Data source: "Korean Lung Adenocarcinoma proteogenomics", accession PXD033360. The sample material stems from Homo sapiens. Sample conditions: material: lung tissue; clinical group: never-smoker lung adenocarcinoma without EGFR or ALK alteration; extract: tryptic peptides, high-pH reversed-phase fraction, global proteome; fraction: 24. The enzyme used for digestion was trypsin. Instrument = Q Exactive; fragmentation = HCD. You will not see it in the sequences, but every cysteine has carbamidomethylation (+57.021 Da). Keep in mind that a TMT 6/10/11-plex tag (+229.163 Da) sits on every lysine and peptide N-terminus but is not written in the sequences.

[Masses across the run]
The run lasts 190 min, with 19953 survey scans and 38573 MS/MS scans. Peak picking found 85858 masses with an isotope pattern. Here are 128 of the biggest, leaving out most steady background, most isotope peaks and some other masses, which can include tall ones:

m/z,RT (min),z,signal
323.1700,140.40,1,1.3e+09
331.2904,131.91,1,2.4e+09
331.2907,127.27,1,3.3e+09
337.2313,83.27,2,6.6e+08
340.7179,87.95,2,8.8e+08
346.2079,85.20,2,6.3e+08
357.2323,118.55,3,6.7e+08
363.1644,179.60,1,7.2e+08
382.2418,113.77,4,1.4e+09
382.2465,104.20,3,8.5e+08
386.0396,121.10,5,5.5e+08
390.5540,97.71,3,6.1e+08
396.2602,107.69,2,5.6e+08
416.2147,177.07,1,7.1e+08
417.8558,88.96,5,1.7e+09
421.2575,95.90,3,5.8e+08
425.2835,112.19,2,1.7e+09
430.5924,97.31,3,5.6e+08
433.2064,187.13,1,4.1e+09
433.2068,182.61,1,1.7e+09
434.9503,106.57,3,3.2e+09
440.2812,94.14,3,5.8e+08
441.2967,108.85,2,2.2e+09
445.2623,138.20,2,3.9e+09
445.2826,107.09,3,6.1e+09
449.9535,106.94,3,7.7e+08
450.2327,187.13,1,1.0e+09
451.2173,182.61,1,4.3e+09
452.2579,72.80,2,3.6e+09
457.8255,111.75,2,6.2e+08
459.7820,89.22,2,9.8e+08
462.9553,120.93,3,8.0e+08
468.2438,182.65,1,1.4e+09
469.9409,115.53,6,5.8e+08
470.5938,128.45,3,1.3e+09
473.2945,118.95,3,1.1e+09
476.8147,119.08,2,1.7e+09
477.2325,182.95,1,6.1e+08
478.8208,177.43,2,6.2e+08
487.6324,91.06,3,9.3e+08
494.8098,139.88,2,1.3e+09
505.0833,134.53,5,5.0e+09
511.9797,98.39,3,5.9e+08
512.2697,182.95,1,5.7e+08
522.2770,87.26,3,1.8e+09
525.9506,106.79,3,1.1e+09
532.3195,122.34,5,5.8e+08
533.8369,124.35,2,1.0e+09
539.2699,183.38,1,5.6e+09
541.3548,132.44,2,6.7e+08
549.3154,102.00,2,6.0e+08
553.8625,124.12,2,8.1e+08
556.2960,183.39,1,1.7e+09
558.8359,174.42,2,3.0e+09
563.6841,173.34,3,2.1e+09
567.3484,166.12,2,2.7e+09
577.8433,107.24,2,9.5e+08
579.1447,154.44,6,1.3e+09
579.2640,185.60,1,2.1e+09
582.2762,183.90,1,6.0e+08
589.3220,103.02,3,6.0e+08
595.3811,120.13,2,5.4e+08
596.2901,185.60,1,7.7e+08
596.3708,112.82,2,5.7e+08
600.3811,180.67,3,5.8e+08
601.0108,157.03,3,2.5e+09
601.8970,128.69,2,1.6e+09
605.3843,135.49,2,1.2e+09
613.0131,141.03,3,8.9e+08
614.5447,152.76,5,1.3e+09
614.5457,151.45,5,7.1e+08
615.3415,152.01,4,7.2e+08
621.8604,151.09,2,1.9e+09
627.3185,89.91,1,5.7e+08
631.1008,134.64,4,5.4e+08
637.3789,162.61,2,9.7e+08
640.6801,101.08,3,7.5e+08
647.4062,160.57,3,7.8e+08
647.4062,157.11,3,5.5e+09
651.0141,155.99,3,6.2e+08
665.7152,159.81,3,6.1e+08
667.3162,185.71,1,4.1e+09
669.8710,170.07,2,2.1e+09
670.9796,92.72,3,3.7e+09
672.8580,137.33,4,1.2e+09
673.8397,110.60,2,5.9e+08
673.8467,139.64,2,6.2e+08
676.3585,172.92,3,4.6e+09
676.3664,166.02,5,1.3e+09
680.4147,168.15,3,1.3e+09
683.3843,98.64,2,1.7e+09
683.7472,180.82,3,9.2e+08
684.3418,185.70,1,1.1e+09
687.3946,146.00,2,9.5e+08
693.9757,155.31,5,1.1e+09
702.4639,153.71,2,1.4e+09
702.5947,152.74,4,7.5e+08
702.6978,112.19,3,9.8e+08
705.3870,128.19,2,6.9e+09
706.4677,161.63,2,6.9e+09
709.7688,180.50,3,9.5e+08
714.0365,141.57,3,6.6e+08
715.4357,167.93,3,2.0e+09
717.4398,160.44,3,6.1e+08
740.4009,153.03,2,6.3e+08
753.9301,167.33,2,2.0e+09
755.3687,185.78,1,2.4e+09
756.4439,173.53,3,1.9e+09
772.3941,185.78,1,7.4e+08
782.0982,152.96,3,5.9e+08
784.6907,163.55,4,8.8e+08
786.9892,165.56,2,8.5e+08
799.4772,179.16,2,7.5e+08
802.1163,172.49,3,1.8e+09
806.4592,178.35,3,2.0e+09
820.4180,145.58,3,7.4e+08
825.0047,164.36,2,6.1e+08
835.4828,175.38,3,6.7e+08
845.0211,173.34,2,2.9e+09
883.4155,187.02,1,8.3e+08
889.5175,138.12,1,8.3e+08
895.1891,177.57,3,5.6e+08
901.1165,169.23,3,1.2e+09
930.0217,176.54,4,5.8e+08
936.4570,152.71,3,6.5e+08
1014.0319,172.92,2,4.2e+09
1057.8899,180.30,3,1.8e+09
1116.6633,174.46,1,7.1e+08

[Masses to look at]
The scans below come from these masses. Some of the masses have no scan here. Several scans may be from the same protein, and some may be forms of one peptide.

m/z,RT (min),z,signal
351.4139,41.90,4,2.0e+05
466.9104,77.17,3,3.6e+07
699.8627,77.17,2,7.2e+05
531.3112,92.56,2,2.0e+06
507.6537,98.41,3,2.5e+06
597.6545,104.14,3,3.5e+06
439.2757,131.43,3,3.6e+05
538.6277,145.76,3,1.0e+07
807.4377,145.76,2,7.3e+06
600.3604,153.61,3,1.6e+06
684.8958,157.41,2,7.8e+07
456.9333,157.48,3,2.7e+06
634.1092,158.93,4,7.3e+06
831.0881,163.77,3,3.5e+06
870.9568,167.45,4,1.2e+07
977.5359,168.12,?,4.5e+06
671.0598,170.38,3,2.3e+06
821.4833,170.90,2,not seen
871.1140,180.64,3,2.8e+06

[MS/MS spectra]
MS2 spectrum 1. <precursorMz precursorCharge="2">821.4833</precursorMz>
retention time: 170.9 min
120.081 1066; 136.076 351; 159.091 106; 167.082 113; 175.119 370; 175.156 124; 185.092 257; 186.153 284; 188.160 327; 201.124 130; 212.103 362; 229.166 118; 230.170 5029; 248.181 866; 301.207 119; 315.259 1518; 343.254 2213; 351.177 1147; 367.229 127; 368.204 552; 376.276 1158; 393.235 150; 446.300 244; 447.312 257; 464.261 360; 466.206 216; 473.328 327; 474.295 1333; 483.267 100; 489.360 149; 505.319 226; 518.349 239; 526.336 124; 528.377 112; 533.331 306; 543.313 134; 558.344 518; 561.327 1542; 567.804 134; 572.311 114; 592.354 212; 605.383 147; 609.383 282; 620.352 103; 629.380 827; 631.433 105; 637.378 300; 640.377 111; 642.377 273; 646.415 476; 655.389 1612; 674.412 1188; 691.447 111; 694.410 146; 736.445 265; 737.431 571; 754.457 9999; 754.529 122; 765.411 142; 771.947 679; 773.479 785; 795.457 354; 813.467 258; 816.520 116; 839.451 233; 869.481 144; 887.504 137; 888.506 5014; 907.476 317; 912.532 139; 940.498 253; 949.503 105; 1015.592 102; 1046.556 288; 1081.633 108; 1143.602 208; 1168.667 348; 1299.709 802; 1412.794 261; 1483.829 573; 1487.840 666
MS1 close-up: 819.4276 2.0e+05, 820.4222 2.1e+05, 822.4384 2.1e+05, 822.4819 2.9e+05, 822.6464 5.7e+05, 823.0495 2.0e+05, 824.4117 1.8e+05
Fragment assignments: 201.124 SI internal, 212.103 PN internal, 230.170 cleaved tag, 315.259 a1+, 343.254 b1+, 368.204 PNR internal, 446.300 a2+, 474.295 b2+, 526.336 y5-NH3+, 533.331 a3+, 543.313 b3-H2O+, 561.327 b3+, 637.378 PNRLGV internal, 640.377 y6-NH3+, 646.415 a4+, 674.412 b4+, 737.431 y7-NH3+, 754.457 y7+, 773.479 b5+, 869.481 y8+, 888.506 b6+, 1081.633 y10+, 1168.667 y11+, 1299.709 y12+
Likeliest peptide: IMSIVDPNRLGVV, 99%

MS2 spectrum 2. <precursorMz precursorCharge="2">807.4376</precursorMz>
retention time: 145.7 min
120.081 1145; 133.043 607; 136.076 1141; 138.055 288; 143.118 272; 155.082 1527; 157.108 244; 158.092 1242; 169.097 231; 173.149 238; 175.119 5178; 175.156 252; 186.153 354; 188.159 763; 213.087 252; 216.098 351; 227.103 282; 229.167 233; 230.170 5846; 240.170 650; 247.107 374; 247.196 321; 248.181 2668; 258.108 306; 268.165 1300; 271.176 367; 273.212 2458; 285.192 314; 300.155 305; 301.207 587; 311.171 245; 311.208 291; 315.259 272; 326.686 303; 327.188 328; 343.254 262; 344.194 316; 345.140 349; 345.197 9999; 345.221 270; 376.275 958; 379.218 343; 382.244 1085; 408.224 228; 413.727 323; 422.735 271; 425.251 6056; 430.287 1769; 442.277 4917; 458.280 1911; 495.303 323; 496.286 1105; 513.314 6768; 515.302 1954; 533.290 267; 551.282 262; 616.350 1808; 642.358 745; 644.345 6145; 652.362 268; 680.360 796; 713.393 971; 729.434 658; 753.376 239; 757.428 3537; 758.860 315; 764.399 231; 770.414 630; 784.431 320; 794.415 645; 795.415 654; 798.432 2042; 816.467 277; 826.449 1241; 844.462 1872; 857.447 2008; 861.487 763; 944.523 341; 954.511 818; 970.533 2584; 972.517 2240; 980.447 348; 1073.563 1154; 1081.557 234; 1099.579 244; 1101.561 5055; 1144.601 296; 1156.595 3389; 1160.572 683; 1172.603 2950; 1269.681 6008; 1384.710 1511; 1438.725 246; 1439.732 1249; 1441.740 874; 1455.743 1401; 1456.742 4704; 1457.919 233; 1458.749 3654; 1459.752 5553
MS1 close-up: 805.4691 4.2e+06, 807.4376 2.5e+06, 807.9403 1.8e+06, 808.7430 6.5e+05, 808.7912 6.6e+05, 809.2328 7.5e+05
Fragment assignments: 155.082 PG internal, 157.108 y1-H2O+, 158.092 y1-NH3+, 169.097 AP internal, 175.119 y1+, 216.098 SQ internal, 230.170 cleaved tag, 258.108 QE internal, 268.165 PGL internal, 271.176 y2-NH3+, 300.155 LGE internal, 345.140 SQE internal, 345.197 b1+, 345.221 y3+, 425.251 y4-NH3+, 430.287 a2+, 442.277 y4+, 458.280 b2+, 496.286 y5-NH3+, 513.314 y5+, 515.302 b3+, 616.350 a4+, 642.358 y6+, 644.345 b4+, 729.434 a5+, 757.428 b5+, 770.414 y7+, 798.432 precursor-H2O++, 816.467 a6+, 826.449 b6-H2O+, 844.462 b6+, 857.447 y8+, 944.523 a7+, 954.511 b7-H2O+, 970.533 y9+, 972.517 b7+, 1073.563 a8+, 1081.557 y10-H2O+, 1099.579 y10+, 1101.561 b8+, 1144.601 a9+, 1156.595 y11+, 1172.603 b9+, 1269.681 y12+
Likeliest peptide: DLGELSQEAPGLR, 99%

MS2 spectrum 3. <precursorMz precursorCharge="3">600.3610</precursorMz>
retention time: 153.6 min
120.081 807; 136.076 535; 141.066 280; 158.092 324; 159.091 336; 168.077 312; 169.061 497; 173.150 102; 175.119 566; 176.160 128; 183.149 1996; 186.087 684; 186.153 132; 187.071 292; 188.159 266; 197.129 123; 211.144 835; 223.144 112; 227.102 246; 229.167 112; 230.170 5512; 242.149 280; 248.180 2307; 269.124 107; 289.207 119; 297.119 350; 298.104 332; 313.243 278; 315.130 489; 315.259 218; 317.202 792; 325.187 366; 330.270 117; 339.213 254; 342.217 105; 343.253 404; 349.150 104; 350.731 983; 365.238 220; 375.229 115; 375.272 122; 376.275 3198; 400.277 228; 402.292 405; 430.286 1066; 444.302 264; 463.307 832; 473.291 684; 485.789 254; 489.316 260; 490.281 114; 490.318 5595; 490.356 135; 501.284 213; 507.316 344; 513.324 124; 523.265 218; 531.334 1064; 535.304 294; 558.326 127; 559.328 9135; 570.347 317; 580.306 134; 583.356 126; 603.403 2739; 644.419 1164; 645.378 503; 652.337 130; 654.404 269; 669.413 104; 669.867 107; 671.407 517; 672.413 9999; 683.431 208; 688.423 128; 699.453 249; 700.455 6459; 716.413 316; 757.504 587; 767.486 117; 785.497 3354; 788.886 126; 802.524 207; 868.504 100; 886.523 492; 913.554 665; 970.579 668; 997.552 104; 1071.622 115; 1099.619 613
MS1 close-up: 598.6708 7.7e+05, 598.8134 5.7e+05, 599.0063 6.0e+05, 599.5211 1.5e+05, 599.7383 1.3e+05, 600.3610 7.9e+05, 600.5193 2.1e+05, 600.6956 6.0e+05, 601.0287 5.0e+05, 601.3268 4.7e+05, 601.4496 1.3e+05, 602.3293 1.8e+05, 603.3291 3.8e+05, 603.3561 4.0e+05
Fragment assignments: 158.092 QG-CO internal, 169.061 GE-H2O internal, 183.149 PL-CO internal, 186.087 QG internal, 187.071 GE internal, 211.144 PL internal, 227.102 EP internal, 230.170 cleaved tag, 242.149 IQ internal, 289.207 a1+, 297.119 QGE-H2O internal, 315.130 QGE internal, 317.202 b1+, 325.187 PLN internal, 342.217 y4-NH3++, 350.731 y4++, 376.275 y1+, 402.292 a2+, 430.286 b2+, 473.291 y2-NH3+, 490.318 y2+, 531.334 a3+, 559.328 b3+, 603.403 y3+, 644.419 a4+, 654.404 b4-H2O+, 672.413 b4+, 683.431 y4-NH3+, 700.455 y4+, 757.504 a5+, 767.486 b5-H2O+, 785.497 b5+, 868.504 y6-H2O+, 886.523 y6+, 913.554 b6+, 970.579 b7+, 997.552 y7-NH3+, 1071.622 a8+, 1099.619 b8+
Likeliest peptide: SLELIQGEPLNK, 99%

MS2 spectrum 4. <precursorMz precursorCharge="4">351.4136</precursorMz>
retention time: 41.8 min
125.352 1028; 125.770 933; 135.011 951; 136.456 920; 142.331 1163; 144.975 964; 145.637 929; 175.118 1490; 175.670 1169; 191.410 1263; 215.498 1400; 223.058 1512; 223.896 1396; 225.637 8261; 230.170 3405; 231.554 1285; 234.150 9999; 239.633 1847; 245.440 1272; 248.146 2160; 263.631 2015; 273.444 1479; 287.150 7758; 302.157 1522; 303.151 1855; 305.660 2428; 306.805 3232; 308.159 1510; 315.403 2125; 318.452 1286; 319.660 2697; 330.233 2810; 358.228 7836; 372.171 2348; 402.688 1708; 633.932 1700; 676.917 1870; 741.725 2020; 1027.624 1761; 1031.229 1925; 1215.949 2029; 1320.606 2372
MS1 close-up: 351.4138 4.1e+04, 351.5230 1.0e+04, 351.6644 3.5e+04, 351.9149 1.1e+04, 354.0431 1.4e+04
Fragment assignments: none made
Likeliest peptide: none found

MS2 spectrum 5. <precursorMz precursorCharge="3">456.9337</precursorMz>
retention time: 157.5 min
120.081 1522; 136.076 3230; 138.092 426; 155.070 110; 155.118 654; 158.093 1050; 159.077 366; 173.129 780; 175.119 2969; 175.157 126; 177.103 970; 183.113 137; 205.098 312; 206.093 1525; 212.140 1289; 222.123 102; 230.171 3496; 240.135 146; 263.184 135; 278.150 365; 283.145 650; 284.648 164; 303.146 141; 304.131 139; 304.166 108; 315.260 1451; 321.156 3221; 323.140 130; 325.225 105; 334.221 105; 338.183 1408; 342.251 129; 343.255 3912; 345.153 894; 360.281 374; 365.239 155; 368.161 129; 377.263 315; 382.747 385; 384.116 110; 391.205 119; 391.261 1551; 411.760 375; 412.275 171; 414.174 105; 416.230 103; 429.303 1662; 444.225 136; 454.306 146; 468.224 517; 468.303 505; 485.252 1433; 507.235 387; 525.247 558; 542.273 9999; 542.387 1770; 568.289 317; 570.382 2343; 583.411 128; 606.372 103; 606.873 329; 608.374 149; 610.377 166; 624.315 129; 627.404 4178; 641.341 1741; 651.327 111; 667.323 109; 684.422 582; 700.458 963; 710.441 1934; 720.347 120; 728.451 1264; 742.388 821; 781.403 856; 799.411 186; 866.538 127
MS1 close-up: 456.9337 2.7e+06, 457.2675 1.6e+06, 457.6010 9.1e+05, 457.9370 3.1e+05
Fragment assignments: 120.081 imm F, 136.076 imm Y, 158.093 y1-NH3+, 159.077 GT internal, 175.119 y1+, 177.103 GF-CO internal, 205.098 GF internal, 230.171 cleaved tag, 304.166 VGF internal, 315.260 a1+, 321.156 y2-NH3+, 338.183 y2+, 343.255 b1+, 368.161 GFY internal, 391.205 y7-H2O++, 429.303 a2+, 468.224 y3-NH3+, 485.252 y3+, 525.247 y4-NH3+, 542.273 y4+, 542.387 a3+, 570.382 b3+, 610.377 b4-NH3+, 624.315 y5-NH3+, 627.404 b4+, 641.341 y5+, 700.458 a5+, 710.441 b5-H2O+, 728.451 b5+, 742.388 y6+, 781.403 y7-H2O+, 799.411 y7+, 866.538 b7-H2O+
Likeliest peptide: LNLGTVGFYR, 99%

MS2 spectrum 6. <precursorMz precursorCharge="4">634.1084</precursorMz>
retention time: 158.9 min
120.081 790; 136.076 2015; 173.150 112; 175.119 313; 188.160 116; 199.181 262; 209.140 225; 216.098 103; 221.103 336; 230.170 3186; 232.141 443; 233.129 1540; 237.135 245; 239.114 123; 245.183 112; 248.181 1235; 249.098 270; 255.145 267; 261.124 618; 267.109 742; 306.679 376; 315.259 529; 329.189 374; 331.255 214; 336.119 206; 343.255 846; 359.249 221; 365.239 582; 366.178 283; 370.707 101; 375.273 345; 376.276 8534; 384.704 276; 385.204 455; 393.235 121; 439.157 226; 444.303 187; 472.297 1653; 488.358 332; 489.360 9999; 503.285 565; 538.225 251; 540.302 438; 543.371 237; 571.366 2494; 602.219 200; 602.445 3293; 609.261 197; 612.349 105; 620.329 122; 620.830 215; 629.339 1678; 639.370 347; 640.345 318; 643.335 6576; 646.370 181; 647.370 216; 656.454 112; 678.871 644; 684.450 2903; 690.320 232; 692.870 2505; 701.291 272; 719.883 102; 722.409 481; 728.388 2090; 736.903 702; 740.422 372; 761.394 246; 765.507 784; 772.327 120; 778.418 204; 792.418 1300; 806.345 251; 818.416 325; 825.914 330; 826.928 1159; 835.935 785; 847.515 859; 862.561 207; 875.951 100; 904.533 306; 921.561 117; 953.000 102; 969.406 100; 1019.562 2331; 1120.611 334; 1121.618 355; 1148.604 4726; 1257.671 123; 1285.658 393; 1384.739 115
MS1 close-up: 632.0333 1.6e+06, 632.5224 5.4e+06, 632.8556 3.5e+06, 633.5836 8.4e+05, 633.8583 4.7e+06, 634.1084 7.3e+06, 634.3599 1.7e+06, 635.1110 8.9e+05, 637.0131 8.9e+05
Fragment assignments: 136.076 imm Y, 209.140 HV-CO internal, 216.098 QS internal, 230.170 cleaved tag, 233.129 PY-CO internal, 237.135 HV internal, 239.114 EH-CO internal, 245.183 y2++, 249.098 EH-H2O internal, 261.124 PY internal, 267.109 EH internal, 315.259 a1+, 336.119 YGD internal, 343.255 b1+, 359.249 y1-NH3+, 366.178 EHV internal, 376.276 y1+, 439.157 GDEH internal, 444.303 a2+, 472.297 b2+, 489.360 y2+, 543.371 a3+, 571.366 b3+, 602.445 y3+, 643.335 b9++, 656.454 a4+, 684.450 b4+, 692.870 b10++, 728.388 b11++, 765.507 y4+, 792.418 b12++, 826.928 b13-H2O++, 835.935 b13++, 847.515 b5+, 862.561 y5+, 875.951 b14-NH3++, 904.533 b6+, 1019.562 b7+, 1120.611 a8+, 1121.618 a8+ 13C, 1148.604 b8+, 1257.671 a9+, 1285.658 b9+, 1384.739 b10+
Likeliest peptide: IEVLYGDEHVAQSPYILK via the M+1 peak, 99%

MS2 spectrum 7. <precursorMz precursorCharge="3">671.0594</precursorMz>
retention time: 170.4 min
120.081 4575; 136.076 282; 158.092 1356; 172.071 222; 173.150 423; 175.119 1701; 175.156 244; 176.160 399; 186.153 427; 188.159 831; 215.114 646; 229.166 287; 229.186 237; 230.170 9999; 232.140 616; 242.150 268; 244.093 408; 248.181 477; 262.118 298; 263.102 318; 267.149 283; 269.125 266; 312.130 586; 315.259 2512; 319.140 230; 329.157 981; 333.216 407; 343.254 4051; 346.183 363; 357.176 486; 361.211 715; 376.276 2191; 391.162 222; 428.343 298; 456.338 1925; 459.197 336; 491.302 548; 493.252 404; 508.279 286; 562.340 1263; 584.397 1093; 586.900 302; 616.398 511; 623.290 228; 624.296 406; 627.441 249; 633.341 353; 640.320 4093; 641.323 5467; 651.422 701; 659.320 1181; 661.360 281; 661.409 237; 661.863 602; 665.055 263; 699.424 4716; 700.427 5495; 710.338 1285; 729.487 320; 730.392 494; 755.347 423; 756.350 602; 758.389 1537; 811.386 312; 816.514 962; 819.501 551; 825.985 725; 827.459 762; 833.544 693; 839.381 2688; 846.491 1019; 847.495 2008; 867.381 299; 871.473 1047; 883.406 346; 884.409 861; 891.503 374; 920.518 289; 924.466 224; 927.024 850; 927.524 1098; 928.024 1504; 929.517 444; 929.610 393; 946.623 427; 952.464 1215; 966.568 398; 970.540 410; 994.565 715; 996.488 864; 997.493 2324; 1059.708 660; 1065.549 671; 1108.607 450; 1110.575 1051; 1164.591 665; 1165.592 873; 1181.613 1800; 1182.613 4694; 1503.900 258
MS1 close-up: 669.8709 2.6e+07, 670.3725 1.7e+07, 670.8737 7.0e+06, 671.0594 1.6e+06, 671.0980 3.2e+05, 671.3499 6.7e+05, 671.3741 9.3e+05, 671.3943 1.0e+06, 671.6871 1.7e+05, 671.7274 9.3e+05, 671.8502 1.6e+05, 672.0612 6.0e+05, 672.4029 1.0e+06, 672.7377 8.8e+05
Fragment assignments: 120.081 imm F, 230.170 cleaved tag, 333.216 a1+, 361.211 b1+, 376.276 y1+, 508.279 b2+, 586.900 y8++, 616.398 y3-NH3+, 651.422 y9++, 665.055 precursor-H2O+++, 700.427 y10-NH3++, 710.338 b4+, 729.487 y4-NH3+, 811.386 a5+, 816.514 y5-NH3+, 825.985 y12++, 833.544 y5+, 839.381 b5+, 924.466 a6+, 946.623 y6+, 952.464 b6+, 1059.708 y7+, 1065.549 b7+, 1503.900 y11+
Likeliest peptide: MFSDEILLSLTRK, 99%
Another precursor seems to contribute: LLQDFFNGR (2+), giving 175.119 y1+, 232.140 y2+, 346.183 y3+, 456.338 b2+, 493.252 y4+, 584.397 b3+, 640.320 y5+, 699.424 b4+, 755.347 y6+, 846.491 b5+, 883.406 y7+, 996.488 y8+

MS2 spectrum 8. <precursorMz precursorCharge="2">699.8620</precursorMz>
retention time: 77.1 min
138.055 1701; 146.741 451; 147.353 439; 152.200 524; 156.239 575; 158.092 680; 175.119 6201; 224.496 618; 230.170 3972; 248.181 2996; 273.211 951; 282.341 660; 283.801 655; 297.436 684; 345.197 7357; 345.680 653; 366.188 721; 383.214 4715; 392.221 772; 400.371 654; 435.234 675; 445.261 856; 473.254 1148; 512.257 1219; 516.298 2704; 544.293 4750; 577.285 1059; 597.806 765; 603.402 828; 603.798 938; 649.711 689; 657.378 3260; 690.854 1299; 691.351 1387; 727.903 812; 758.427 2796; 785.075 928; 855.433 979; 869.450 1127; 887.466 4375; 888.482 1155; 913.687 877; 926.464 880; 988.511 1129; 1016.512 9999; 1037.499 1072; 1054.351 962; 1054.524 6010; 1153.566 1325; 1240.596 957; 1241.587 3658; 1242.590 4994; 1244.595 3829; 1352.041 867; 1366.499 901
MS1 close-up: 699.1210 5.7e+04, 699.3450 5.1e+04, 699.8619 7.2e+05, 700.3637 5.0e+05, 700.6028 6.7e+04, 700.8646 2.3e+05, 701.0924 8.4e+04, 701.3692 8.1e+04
Fragment assignments: 158.092 y1-NH3+, 175.119 y1+, 230.170 cleaved tag, 345.197 b1+, 366.188 y3-NH3+, 383.214 y3+, 445.261 a2+, 473.254 b2+, 512.257 y4+, 516.298 a3+, 544.293 b3+, 577.285 b8++, 603.798 b9-H2O++, 657.378 b4+, 690.854 precursor-H2O++, 691.351 precursor-NH3++, 758.427 b5+, 855.433 y7+, 869.450 b6-H2O+, 887.466 b6+, 926.464 y8+, 988.511 a7+, 1016.512 b7+, 1037.499 y9-NH3+, 1054.524 y9+, 1153.566 b8+
Likeliest peptide: DQALTEEHAR, 99%

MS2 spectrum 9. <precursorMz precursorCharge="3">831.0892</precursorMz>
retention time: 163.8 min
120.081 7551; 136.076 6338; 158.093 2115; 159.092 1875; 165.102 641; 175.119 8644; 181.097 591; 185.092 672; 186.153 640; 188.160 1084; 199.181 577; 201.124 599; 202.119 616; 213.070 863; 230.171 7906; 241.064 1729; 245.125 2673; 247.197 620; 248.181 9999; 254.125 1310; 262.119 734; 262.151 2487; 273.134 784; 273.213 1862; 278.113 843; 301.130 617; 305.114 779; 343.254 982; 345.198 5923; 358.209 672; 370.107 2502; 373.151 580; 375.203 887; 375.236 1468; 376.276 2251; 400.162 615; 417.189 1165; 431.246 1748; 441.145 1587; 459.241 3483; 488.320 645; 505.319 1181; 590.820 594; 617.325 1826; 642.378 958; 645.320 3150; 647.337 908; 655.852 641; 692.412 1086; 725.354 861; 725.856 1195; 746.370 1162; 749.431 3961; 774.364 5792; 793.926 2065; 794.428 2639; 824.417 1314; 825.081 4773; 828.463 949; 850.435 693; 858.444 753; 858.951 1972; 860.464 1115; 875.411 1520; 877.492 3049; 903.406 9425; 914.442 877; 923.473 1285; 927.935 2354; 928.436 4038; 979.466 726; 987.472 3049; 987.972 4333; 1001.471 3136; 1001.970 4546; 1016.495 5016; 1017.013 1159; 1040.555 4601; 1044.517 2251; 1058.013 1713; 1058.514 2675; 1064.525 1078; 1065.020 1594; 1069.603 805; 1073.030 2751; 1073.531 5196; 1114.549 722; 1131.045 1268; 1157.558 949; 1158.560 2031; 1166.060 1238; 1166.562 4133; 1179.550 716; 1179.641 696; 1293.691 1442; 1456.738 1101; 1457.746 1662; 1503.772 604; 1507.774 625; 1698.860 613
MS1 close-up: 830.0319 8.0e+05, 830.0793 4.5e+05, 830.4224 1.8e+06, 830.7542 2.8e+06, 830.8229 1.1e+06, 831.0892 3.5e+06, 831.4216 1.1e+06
Fragment assignments: 120.081 imm F, 136.076 imm Y, 158.093 y1-NH3+, 159.092 imm W, 175.119 y1+, 201.124 IS internal, 230.171 cleaved tag, 245.125 y2-NH3+, 262.119 GGF internal, 262.151 y2+, 273.134 NW-CO internal, 278.113 YN internal, 301.130 NW internal, 345.198 b1+, 358.209 y3-NH3+, 375.203 GGFL internal, 375.236 y3+, 431.246 a2+, 459.241 b2+, 488.320 y4+, 617.325 a3+, 645.320 b3+, 647.337 y11-NH3++, 655.852 y11++, 692.412 y6+, 725.354 b9++, 725.856 b9++ 13C, 746.370 a4+, 749.431 y7+, 774.364 b4+, 793.926 y13++, 794.428 y13++ 13C, 824.417 precursor-H2O+++, 858.444 y14++, 858.951 y14++ 13C, 860.464 y8-NH3+, 875.411 a5+, 877.492 y8+, 903.406 b5+, 927.935 b13++, 928.436 b13++ 13C, 1001.471 b14++, 1001.970 b14++ 13C, 1016.495 b6+, 1040.555 y9+, 1058.013 b15++, 1058.514 b15++ 13C, 1064.525 y17-NH3++, 1065.020 y17-NH3++ 13C, 1073.030 y17++, 1073.531 y17++ 13C, 1114.549 b16++, 1179.550 b7+, 1456.738 y12-NH3+, 1457.746 y12-NH3+ 13C, 1698.860 y14-NH3+
Likeliest peptide: DNWEELYNRYQGGFLISR via the M+2 peak, 99%

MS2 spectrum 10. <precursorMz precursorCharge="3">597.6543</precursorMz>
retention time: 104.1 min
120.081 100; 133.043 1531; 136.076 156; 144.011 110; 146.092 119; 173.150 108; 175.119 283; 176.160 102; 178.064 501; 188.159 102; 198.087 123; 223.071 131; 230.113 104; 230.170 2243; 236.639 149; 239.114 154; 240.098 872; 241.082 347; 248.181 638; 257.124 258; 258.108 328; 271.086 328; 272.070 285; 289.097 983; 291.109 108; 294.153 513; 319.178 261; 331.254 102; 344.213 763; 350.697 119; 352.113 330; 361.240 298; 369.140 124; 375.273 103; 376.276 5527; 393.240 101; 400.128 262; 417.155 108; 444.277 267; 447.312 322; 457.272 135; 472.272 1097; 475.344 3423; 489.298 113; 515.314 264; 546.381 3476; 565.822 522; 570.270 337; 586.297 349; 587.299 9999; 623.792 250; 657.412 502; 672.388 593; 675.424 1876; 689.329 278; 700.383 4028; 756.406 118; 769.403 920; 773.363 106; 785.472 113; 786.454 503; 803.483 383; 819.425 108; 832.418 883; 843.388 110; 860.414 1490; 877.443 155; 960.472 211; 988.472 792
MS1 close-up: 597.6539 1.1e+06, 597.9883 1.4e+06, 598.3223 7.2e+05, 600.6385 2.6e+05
Fragment assignments: 133.043 imm C(cam), 230.113 QE-CO internal, 230.170 cleaved tag, 240.098 QE-H2O internal, 257.124 QQ internal, 258.108 QE internal, 289.097 CQ internal, 344.213 b1+, 376.276 y1+, 393.240 y5-H2O++, 417.155 CQQ internal, 444.277 a2+, 457.272 y6-H2O++, 472.272 b2+, 475.344 y2+, 546.381 y3+, 570.270 b3-NH3+, 587.299 b3+, 657.412 y4-H2O+, 672.388 a4+, 675.424 y4+, 700.383 b4+, 785.472 y5-H2O+, 786.454 y5-NH3+, 803.483 y5+, 832.418 a5+, 843.388 b5-NH3+, 860.414 b5+, 960.472 a6+, 988.472 b6+
Likeliest peptide: NQDLCQQEAVK, 99%

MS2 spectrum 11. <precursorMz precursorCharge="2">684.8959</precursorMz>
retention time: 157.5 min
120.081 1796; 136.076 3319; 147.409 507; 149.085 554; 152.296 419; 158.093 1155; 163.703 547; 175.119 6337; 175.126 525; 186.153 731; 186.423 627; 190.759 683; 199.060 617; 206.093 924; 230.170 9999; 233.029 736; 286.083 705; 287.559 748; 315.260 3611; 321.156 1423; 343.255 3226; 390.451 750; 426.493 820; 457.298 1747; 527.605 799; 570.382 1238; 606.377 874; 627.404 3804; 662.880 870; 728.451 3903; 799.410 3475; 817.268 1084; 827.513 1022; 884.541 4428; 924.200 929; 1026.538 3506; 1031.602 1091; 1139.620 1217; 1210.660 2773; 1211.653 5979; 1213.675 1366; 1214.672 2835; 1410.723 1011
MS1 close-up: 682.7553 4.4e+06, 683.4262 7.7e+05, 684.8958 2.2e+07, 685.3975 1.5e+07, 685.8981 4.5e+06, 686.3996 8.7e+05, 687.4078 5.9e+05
The same neutral mass as scan 5, in a different charge state and at about the same time. Shared peaks include that scan's b1+, b3+, b4+, b5+, y1+ and y7+.
Fragment assignments: 120.081 imm F, 136.076 imm Y, 158.093 y1-NH3+, 175.119 y1+, 230.170 cleaved tag, 315.260 a1+, 321.156 y2-NH3+, 343.255 b1+, 457.298 b2+, 570.382 b3+, 627.404 b4+, 728.451 b5+, 799.410 y7+, 827.513 b6+, 884.541 b7+, 1026.538 y9+, 1031.602 b8+
Likeliest peptide: LNLGTVGFYR, 99%

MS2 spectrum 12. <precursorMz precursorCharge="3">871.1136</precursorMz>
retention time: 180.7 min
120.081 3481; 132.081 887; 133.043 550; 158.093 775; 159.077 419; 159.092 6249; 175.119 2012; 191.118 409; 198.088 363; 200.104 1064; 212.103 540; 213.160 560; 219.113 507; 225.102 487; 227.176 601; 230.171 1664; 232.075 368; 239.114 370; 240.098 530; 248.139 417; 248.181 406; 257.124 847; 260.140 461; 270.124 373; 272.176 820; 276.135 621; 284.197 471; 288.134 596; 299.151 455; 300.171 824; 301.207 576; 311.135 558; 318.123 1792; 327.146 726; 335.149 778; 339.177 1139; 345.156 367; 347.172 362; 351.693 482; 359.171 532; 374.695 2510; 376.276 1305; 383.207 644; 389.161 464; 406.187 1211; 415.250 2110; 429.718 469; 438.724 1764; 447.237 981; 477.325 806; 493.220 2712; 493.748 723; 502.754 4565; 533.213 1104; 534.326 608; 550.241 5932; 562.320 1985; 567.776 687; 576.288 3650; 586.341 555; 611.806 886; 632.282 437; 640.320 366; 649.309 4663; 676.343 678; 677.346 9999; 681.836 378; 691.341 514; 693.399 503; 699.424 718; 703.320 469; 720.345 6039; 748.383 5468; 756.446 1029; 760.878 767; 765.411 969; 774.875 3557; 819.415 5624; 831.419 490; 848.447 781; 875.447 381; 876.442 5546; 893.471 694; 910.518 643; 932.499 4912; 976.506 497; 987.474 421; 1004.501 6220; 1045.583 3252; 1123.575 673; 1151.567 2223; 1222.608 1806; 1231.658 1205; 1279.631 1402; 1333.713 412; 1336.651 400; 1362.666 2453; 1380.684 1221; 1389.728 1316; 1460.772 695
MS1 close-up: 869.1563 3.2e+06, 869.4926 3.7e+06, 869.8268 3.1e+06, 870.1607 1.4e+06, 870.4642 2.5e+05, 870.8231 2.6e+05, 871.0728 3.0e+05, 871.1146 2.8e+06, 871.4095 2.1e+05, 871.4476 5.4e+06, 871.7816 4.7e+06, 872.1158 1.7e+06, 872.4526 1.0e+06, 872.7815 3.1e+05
Fragment assignments: 120.081 imm F, 133.043 imm C(cam), 158.093 y1-NH3+, 159.077 GT internal, 159.092 imm W, 175.119 y1+, 191.118 FA-CO internal, 200.104 AQ internal, 213.160 LV internal, 219.113 FA internal, 227.176 LL internal, 230.171 cleaved tag, 232.075 AC internal, 248.139 QF-CO internal, 257.124 QQ internal, 260.140 TW-CO internal, 270.124 TW-H2O internal, 272.176 WL-CO internal, 276.135 QF internal, 284.197 LVA internal, 288.134 TW internal, 300.171 WL internal, 301.207 b1+, 318.123 y2-NH3+, 327.146 GTW-H2O internal, 335.149 y2+, 345.156 GTW internal, 347.172 QFA internal, 389.161 y3-NH3+, 406.187 y3+, 415.250 b2+, 493.220 y4+, 533.213 y5-NH3+, 534.326 a3+, 550.241 y5+, 562.320 b3+, 632.282 y6-NH3+, 649.309 y6+, 677.346 b4+, 703.320 y7-NH3+, 720.345 y7+, 748.383 b5+, 819.415 y8+, 848.447 a6+, 876.442 b6+, 932.499 y9+, 976.506 a7+, 987.474 b7-NH3+, 1004.501 b7+, 1045.583 y10+, 1123.575 a8+, 1151.567 b8+, 1222.608 b9+, 1231.658 y11+, 1279.631 b10+, 1362.666 b11-H2O+, 1380.684 b11+, 1389.728 y13+, 1460.772 y14+
Likeliest peptide: ANFDAQQFAGTWLLVAVGSACR, 99%

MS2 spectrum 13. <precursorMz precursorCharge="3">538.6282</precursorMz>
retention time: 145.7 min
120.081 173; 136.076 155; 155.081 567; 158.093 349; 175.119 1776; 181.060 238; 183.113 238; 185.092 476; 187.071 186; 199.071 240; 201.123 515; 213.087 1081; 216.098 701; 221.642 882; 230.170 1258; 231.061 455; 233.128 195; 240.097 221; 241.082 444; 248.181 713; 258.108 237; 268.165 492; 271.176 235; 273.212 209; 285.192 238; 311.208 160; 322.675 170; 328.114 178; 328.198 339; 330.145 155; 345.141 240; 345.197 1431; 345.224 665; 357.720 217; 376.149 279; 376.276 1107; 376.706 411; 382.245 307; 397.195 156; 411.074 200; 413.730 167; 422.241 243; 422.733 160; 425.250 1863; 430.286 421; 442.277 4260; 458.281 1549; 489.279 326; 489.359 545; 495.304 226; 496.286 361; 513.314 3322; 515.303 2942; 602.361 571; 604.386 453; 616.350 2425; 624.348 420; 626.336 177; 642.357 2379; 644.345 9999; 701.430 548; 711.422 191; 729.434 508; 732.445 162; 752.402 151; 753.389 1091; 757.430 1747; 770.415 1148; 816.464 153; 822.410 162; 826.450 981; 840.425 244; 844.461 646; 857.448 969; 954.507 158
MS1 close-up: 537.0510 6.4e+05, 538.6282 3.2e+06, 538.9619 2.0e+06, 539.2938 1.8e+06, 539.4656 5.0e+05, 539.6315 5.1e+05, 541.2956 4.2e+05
The same neutral mass as scan 2, in a different charge state and at about the same time. The peaks in common include scan 2's b6+, y1+, y3+, y4+, y5+, y6+, y7+ and y8+.
Fragment assignments: 155.081 PG internal, 158.093 y1-NH3+, 175.119 y1+, 183.113 LS-H2O internal, 187.071 GE internal, 201.123 LS internal, 216.098 SQ internal, 221.642 y4++, 230.170 cleaved tag, 240.097 QE-H2O internal, 258.108 QE internal, 268.165 PGL internal, 271.176 y2-NH3+, 328.198 y3-NH3+, 345.141 SQE internal, 345.197 b1+, 345.224 y3+, 376.706 y7-H2O++, 425.250 y4-NH3+, 430.286 a2+, 442.277 y4+, 458.281 b2+, 496.286 y5-NH3+, 513.314 y5+, 515.303 b3+, 616.350 a4+, 624.348 y6-H2O+, 626.336 b4-H2O+, 642.357 y6+, 644.345 b4+, 729.434 a5+, 752.402 y7-H2O+, 753.389 y7-NH3+, 757.430 b5+, 770.415 y7+, 816.464 a6+, 826.450 b6-H2O+, 840.425 y8-NH3+, 844.461 b6+, 857.448 y8+, 954.507 b7-H2O+
Likeliest peptide: DLGELSQEAPGLR, 99%

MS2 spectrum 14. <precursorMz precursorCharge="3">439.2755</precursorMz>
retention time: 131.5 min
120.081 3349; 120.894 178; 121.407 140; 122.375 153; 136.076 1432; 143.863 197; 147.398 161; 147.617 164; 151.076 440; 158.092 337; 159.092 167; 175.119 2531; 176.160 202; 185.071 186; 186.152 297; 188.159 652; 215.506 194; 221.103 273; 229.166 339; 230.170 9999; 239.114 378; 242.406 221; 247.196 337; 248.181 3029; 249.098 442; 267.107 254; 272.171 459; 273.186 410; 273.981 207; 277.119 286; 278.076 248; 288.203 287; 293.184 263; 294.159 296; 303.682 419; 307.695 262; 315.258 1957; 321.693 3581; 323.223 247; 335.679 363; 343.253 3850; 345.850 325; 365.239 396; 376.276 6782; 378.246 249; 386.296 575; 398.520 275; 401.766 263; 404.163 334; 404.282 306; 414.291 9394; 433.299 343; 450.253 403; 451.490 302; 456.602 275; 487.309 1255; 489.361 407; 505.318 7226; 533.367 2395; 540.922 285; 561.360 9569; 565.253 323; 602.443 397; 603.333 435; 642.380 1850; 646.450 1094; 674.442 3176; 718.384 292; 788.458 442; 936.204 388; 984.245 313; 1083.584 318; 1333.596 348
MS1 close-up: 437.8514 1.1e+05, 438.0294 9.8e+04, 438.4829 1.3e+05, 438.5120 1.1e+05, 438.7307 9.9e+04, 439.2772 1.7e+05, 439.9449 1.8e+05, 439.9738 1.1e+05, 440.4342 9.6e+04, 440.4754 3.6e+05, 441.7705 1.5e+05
Fragment assignments: 120.081 imm F, 230.170 cleaved tag, 239.114 HE-CO internal, 249.098 HE-H2O internal, 267.107 HE internal, 315.258 a1+, 321.693 y3++, 343.253 b1+, 376.276 y1+, 386.296 a2+, 414.291 b2+, 487.309 y2-H2O+, 505.318 y2+, 533.367 a3+, 561.360 b3+, 642.380 y3+, 646.450 a4+, 674.442 b4+
Likeliest peptide: LAFLHEK, 85% / other, 15%

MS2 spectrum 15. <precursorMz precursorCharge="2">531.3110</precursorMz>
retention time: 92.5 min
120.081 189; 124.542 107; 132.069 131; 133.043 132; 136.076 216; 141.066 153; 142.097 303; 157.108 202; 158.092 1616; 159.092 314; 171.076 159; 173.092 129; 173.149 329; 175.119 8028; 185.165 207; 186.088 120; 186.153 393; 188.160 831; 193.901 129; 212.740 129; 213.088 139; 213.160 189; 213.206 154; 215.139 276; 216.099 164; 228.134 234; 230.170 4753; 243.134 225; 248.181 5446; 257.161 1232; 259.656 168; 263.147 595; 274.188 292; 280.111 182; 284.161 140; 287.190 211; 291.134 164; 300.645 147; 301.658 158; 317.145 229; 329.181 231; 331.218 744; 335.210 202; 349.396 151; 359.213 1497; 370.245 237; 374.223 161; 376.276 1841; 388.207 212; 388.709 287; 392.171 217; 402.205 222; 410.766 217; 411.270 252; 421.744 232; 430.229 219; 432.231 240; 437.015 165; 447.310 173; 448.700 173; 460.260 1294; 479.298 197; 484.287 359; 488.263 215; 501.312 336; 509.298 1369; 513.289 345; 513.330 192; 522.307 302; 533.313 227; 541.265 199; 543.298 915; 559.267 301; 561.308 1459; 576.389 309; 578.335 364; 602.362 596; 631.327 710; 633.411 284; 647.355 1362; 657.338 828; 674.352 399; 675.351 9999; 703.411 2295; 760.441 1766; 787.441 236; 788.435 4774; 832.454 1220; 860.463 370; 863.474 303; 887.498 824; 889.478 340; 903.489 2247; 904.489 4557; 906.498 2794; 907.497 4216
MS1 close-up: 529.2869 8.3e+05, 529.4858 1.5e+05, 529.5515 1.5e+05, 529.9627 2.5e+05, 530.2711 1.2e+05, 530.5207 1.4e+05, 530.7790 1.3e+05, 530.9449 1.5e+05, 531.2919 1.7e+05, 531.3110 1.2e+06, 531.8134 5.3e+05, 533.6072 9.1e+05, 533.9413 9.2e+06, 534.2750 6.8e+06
Fragment assignments: 157.108 y1-H2O+, 158.092 y1-NH3+, 175.119 y1+, 185.165 LV-CO internal, 213.160 LV internal, 216.099 TN internal, 228.134 NL internal, 230.170 cleaved tag, 257.161 y2-NH3+, 274.188 y2+, 317.145 TTN internal, 329.181 TNL internal, 331.218 a1+, 359.213 b1+, 370.245 y3-NH3+, 430.229 TTNL internal, 460.260 b2+, 484.287 y4-NH3+, 501.312 y4+, 522.307 precursor-H2O++, 533.313 a3+, 543.298 b3-H2O+, 561.308 b3+, 602.362 y5+, 647.355 a4+, 657.338 b4-H2O+, 675.351 b4+, 703.411 y6+, 760.441 a5+, 788.435 b5+, 887.498 b6+
Likeliest peptide: ETTNLVR, 99%

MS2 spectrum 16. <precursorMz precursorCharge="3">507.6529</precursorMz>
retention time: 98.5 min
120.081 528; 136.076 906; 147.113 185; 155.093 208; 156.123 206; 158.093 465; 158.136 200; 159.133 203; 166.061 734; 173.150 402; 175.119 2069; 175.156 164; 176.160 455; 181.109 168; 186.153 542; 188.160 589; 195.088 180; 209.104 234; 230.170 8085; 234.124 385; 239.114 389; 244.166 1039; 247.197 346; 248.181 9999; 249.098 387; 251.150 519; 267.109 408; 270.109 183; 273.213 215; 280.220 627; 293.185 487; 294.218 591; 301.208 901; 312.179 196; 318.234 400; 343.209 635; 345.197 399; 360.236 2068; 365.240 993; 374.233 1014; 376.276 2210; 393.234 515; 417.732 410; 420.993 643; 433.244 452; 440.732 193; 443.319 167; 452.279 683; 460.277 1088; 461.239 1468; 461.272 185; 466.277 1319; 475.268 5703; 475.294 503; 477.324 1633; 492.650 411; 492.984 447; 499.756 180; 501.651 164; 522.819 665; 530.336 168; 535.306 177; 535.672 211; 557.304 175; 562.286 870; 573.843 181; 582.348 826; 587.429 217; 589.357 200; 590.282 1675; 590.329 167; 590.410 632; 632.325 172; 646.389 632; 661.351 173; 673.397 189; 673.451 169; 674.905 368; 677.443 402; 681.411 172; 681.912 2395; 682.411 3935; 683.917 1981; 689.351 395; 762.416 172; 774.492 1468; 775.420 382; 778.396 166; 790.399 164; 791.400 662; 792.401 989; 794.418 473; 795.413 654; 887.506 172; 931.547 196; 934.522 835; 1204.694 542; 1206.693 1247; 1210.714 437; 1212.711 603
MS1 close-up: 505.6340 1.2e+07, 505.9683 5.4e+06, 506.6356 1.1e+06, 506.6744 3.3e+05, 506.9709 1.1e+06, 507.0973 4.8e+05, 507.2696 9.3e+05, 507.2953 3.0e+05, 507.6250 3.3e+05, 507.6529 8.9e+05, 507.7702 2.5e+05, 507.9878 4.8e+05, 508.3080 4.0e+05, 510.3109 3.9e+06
Fragment assignments: 230.170 cleaved tag, 294.218 b1++, 312.179 y6+++, 374.233 b2++, 376.276 y1+, 466.277 b4++, 477.324 y2+, 501.651 precursor-H2O+++, 522.819 b5++, 587.429 b1+, 590.410 y3+, 677.443 y4+, 774.492 y5+, 931.547 b4+, 934.522 y6+
Likeliest peptide: KCPSLTK, 90%

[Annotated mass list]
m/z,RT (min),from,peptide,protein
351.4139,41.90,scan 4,unknown,-
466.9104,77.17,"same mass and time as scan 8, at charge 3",DQALTEEHAR,ACTN1
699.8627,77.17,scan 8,DQALTEEHAR,ACTN1
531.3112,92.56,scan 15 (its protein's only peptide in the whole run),ETTNLVR,WDTC1 (rests on one peptide)
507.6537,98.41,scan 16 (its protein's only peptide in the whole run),KCPSLTK,RIPK3 (rests on one peptide)
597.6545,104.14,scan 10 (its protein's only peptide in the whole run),NQDLCQQEAVK,PDIA5 (rests on one peptide)
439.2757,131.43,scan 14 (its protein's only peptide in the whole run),LAFLHEK,FASTKD5 (rests on one peptide)
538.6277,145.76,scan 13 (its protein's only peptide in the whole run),DLGELSQEAPGLR,PLEKHO2 (rests on one peptide)
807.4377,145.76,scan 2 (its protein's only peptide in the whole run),DLGELSQEAPGLR,PLEKHO2 (rests on one peptide)
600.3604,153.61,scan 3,SLELIQGEPLNK,ANKHD1
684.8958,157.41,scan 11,LNLGTVGFYR,NPEPPS
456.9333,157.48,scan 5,LNLGTVGFYR,NPEPPS
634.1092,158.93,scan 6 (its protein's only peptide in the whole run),IEVLYGDEHVAQSPYILK via the M+1 peak,POGLUT3 (rests on one peptide)
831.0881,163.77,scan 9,DNWEELYNRYQGGFLISR via the M+2 peak,NPEPPS
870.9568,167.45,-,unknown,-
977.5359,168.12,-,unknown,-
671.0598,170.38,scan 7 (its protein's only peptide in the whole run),MFSDEILLSLTRK,POGLUT3 (rests on one peptide)
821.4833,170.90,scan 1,IMSIVDPNRLGVV,ACTN1
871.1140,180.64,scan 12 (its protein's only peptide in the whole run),ANFDAQQFAGTWLLVAVGSACR,C8G (rests on one peptide)

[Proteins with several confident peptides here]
- Scans 1 and 8: 2 peptides of Alpha-actinin-1 (ACTN1, P12814). These scans cover residues 615-624 and 795-807 of its 892 residues.
- Scans 5, 9 and 11: 2 peptides of Puromycin-sensitive aminopeptidase (NPEPPS, P55786). These scans cover residues 581-590 and 833-850 of its 919 residues.
- Scans 6 and 7: 2 peptides of Protein O-glucosyltransferase 3 (POGLUT3, Q7Z4H8). These scans cover residues 116-133 and 216-228 of its 507 residues.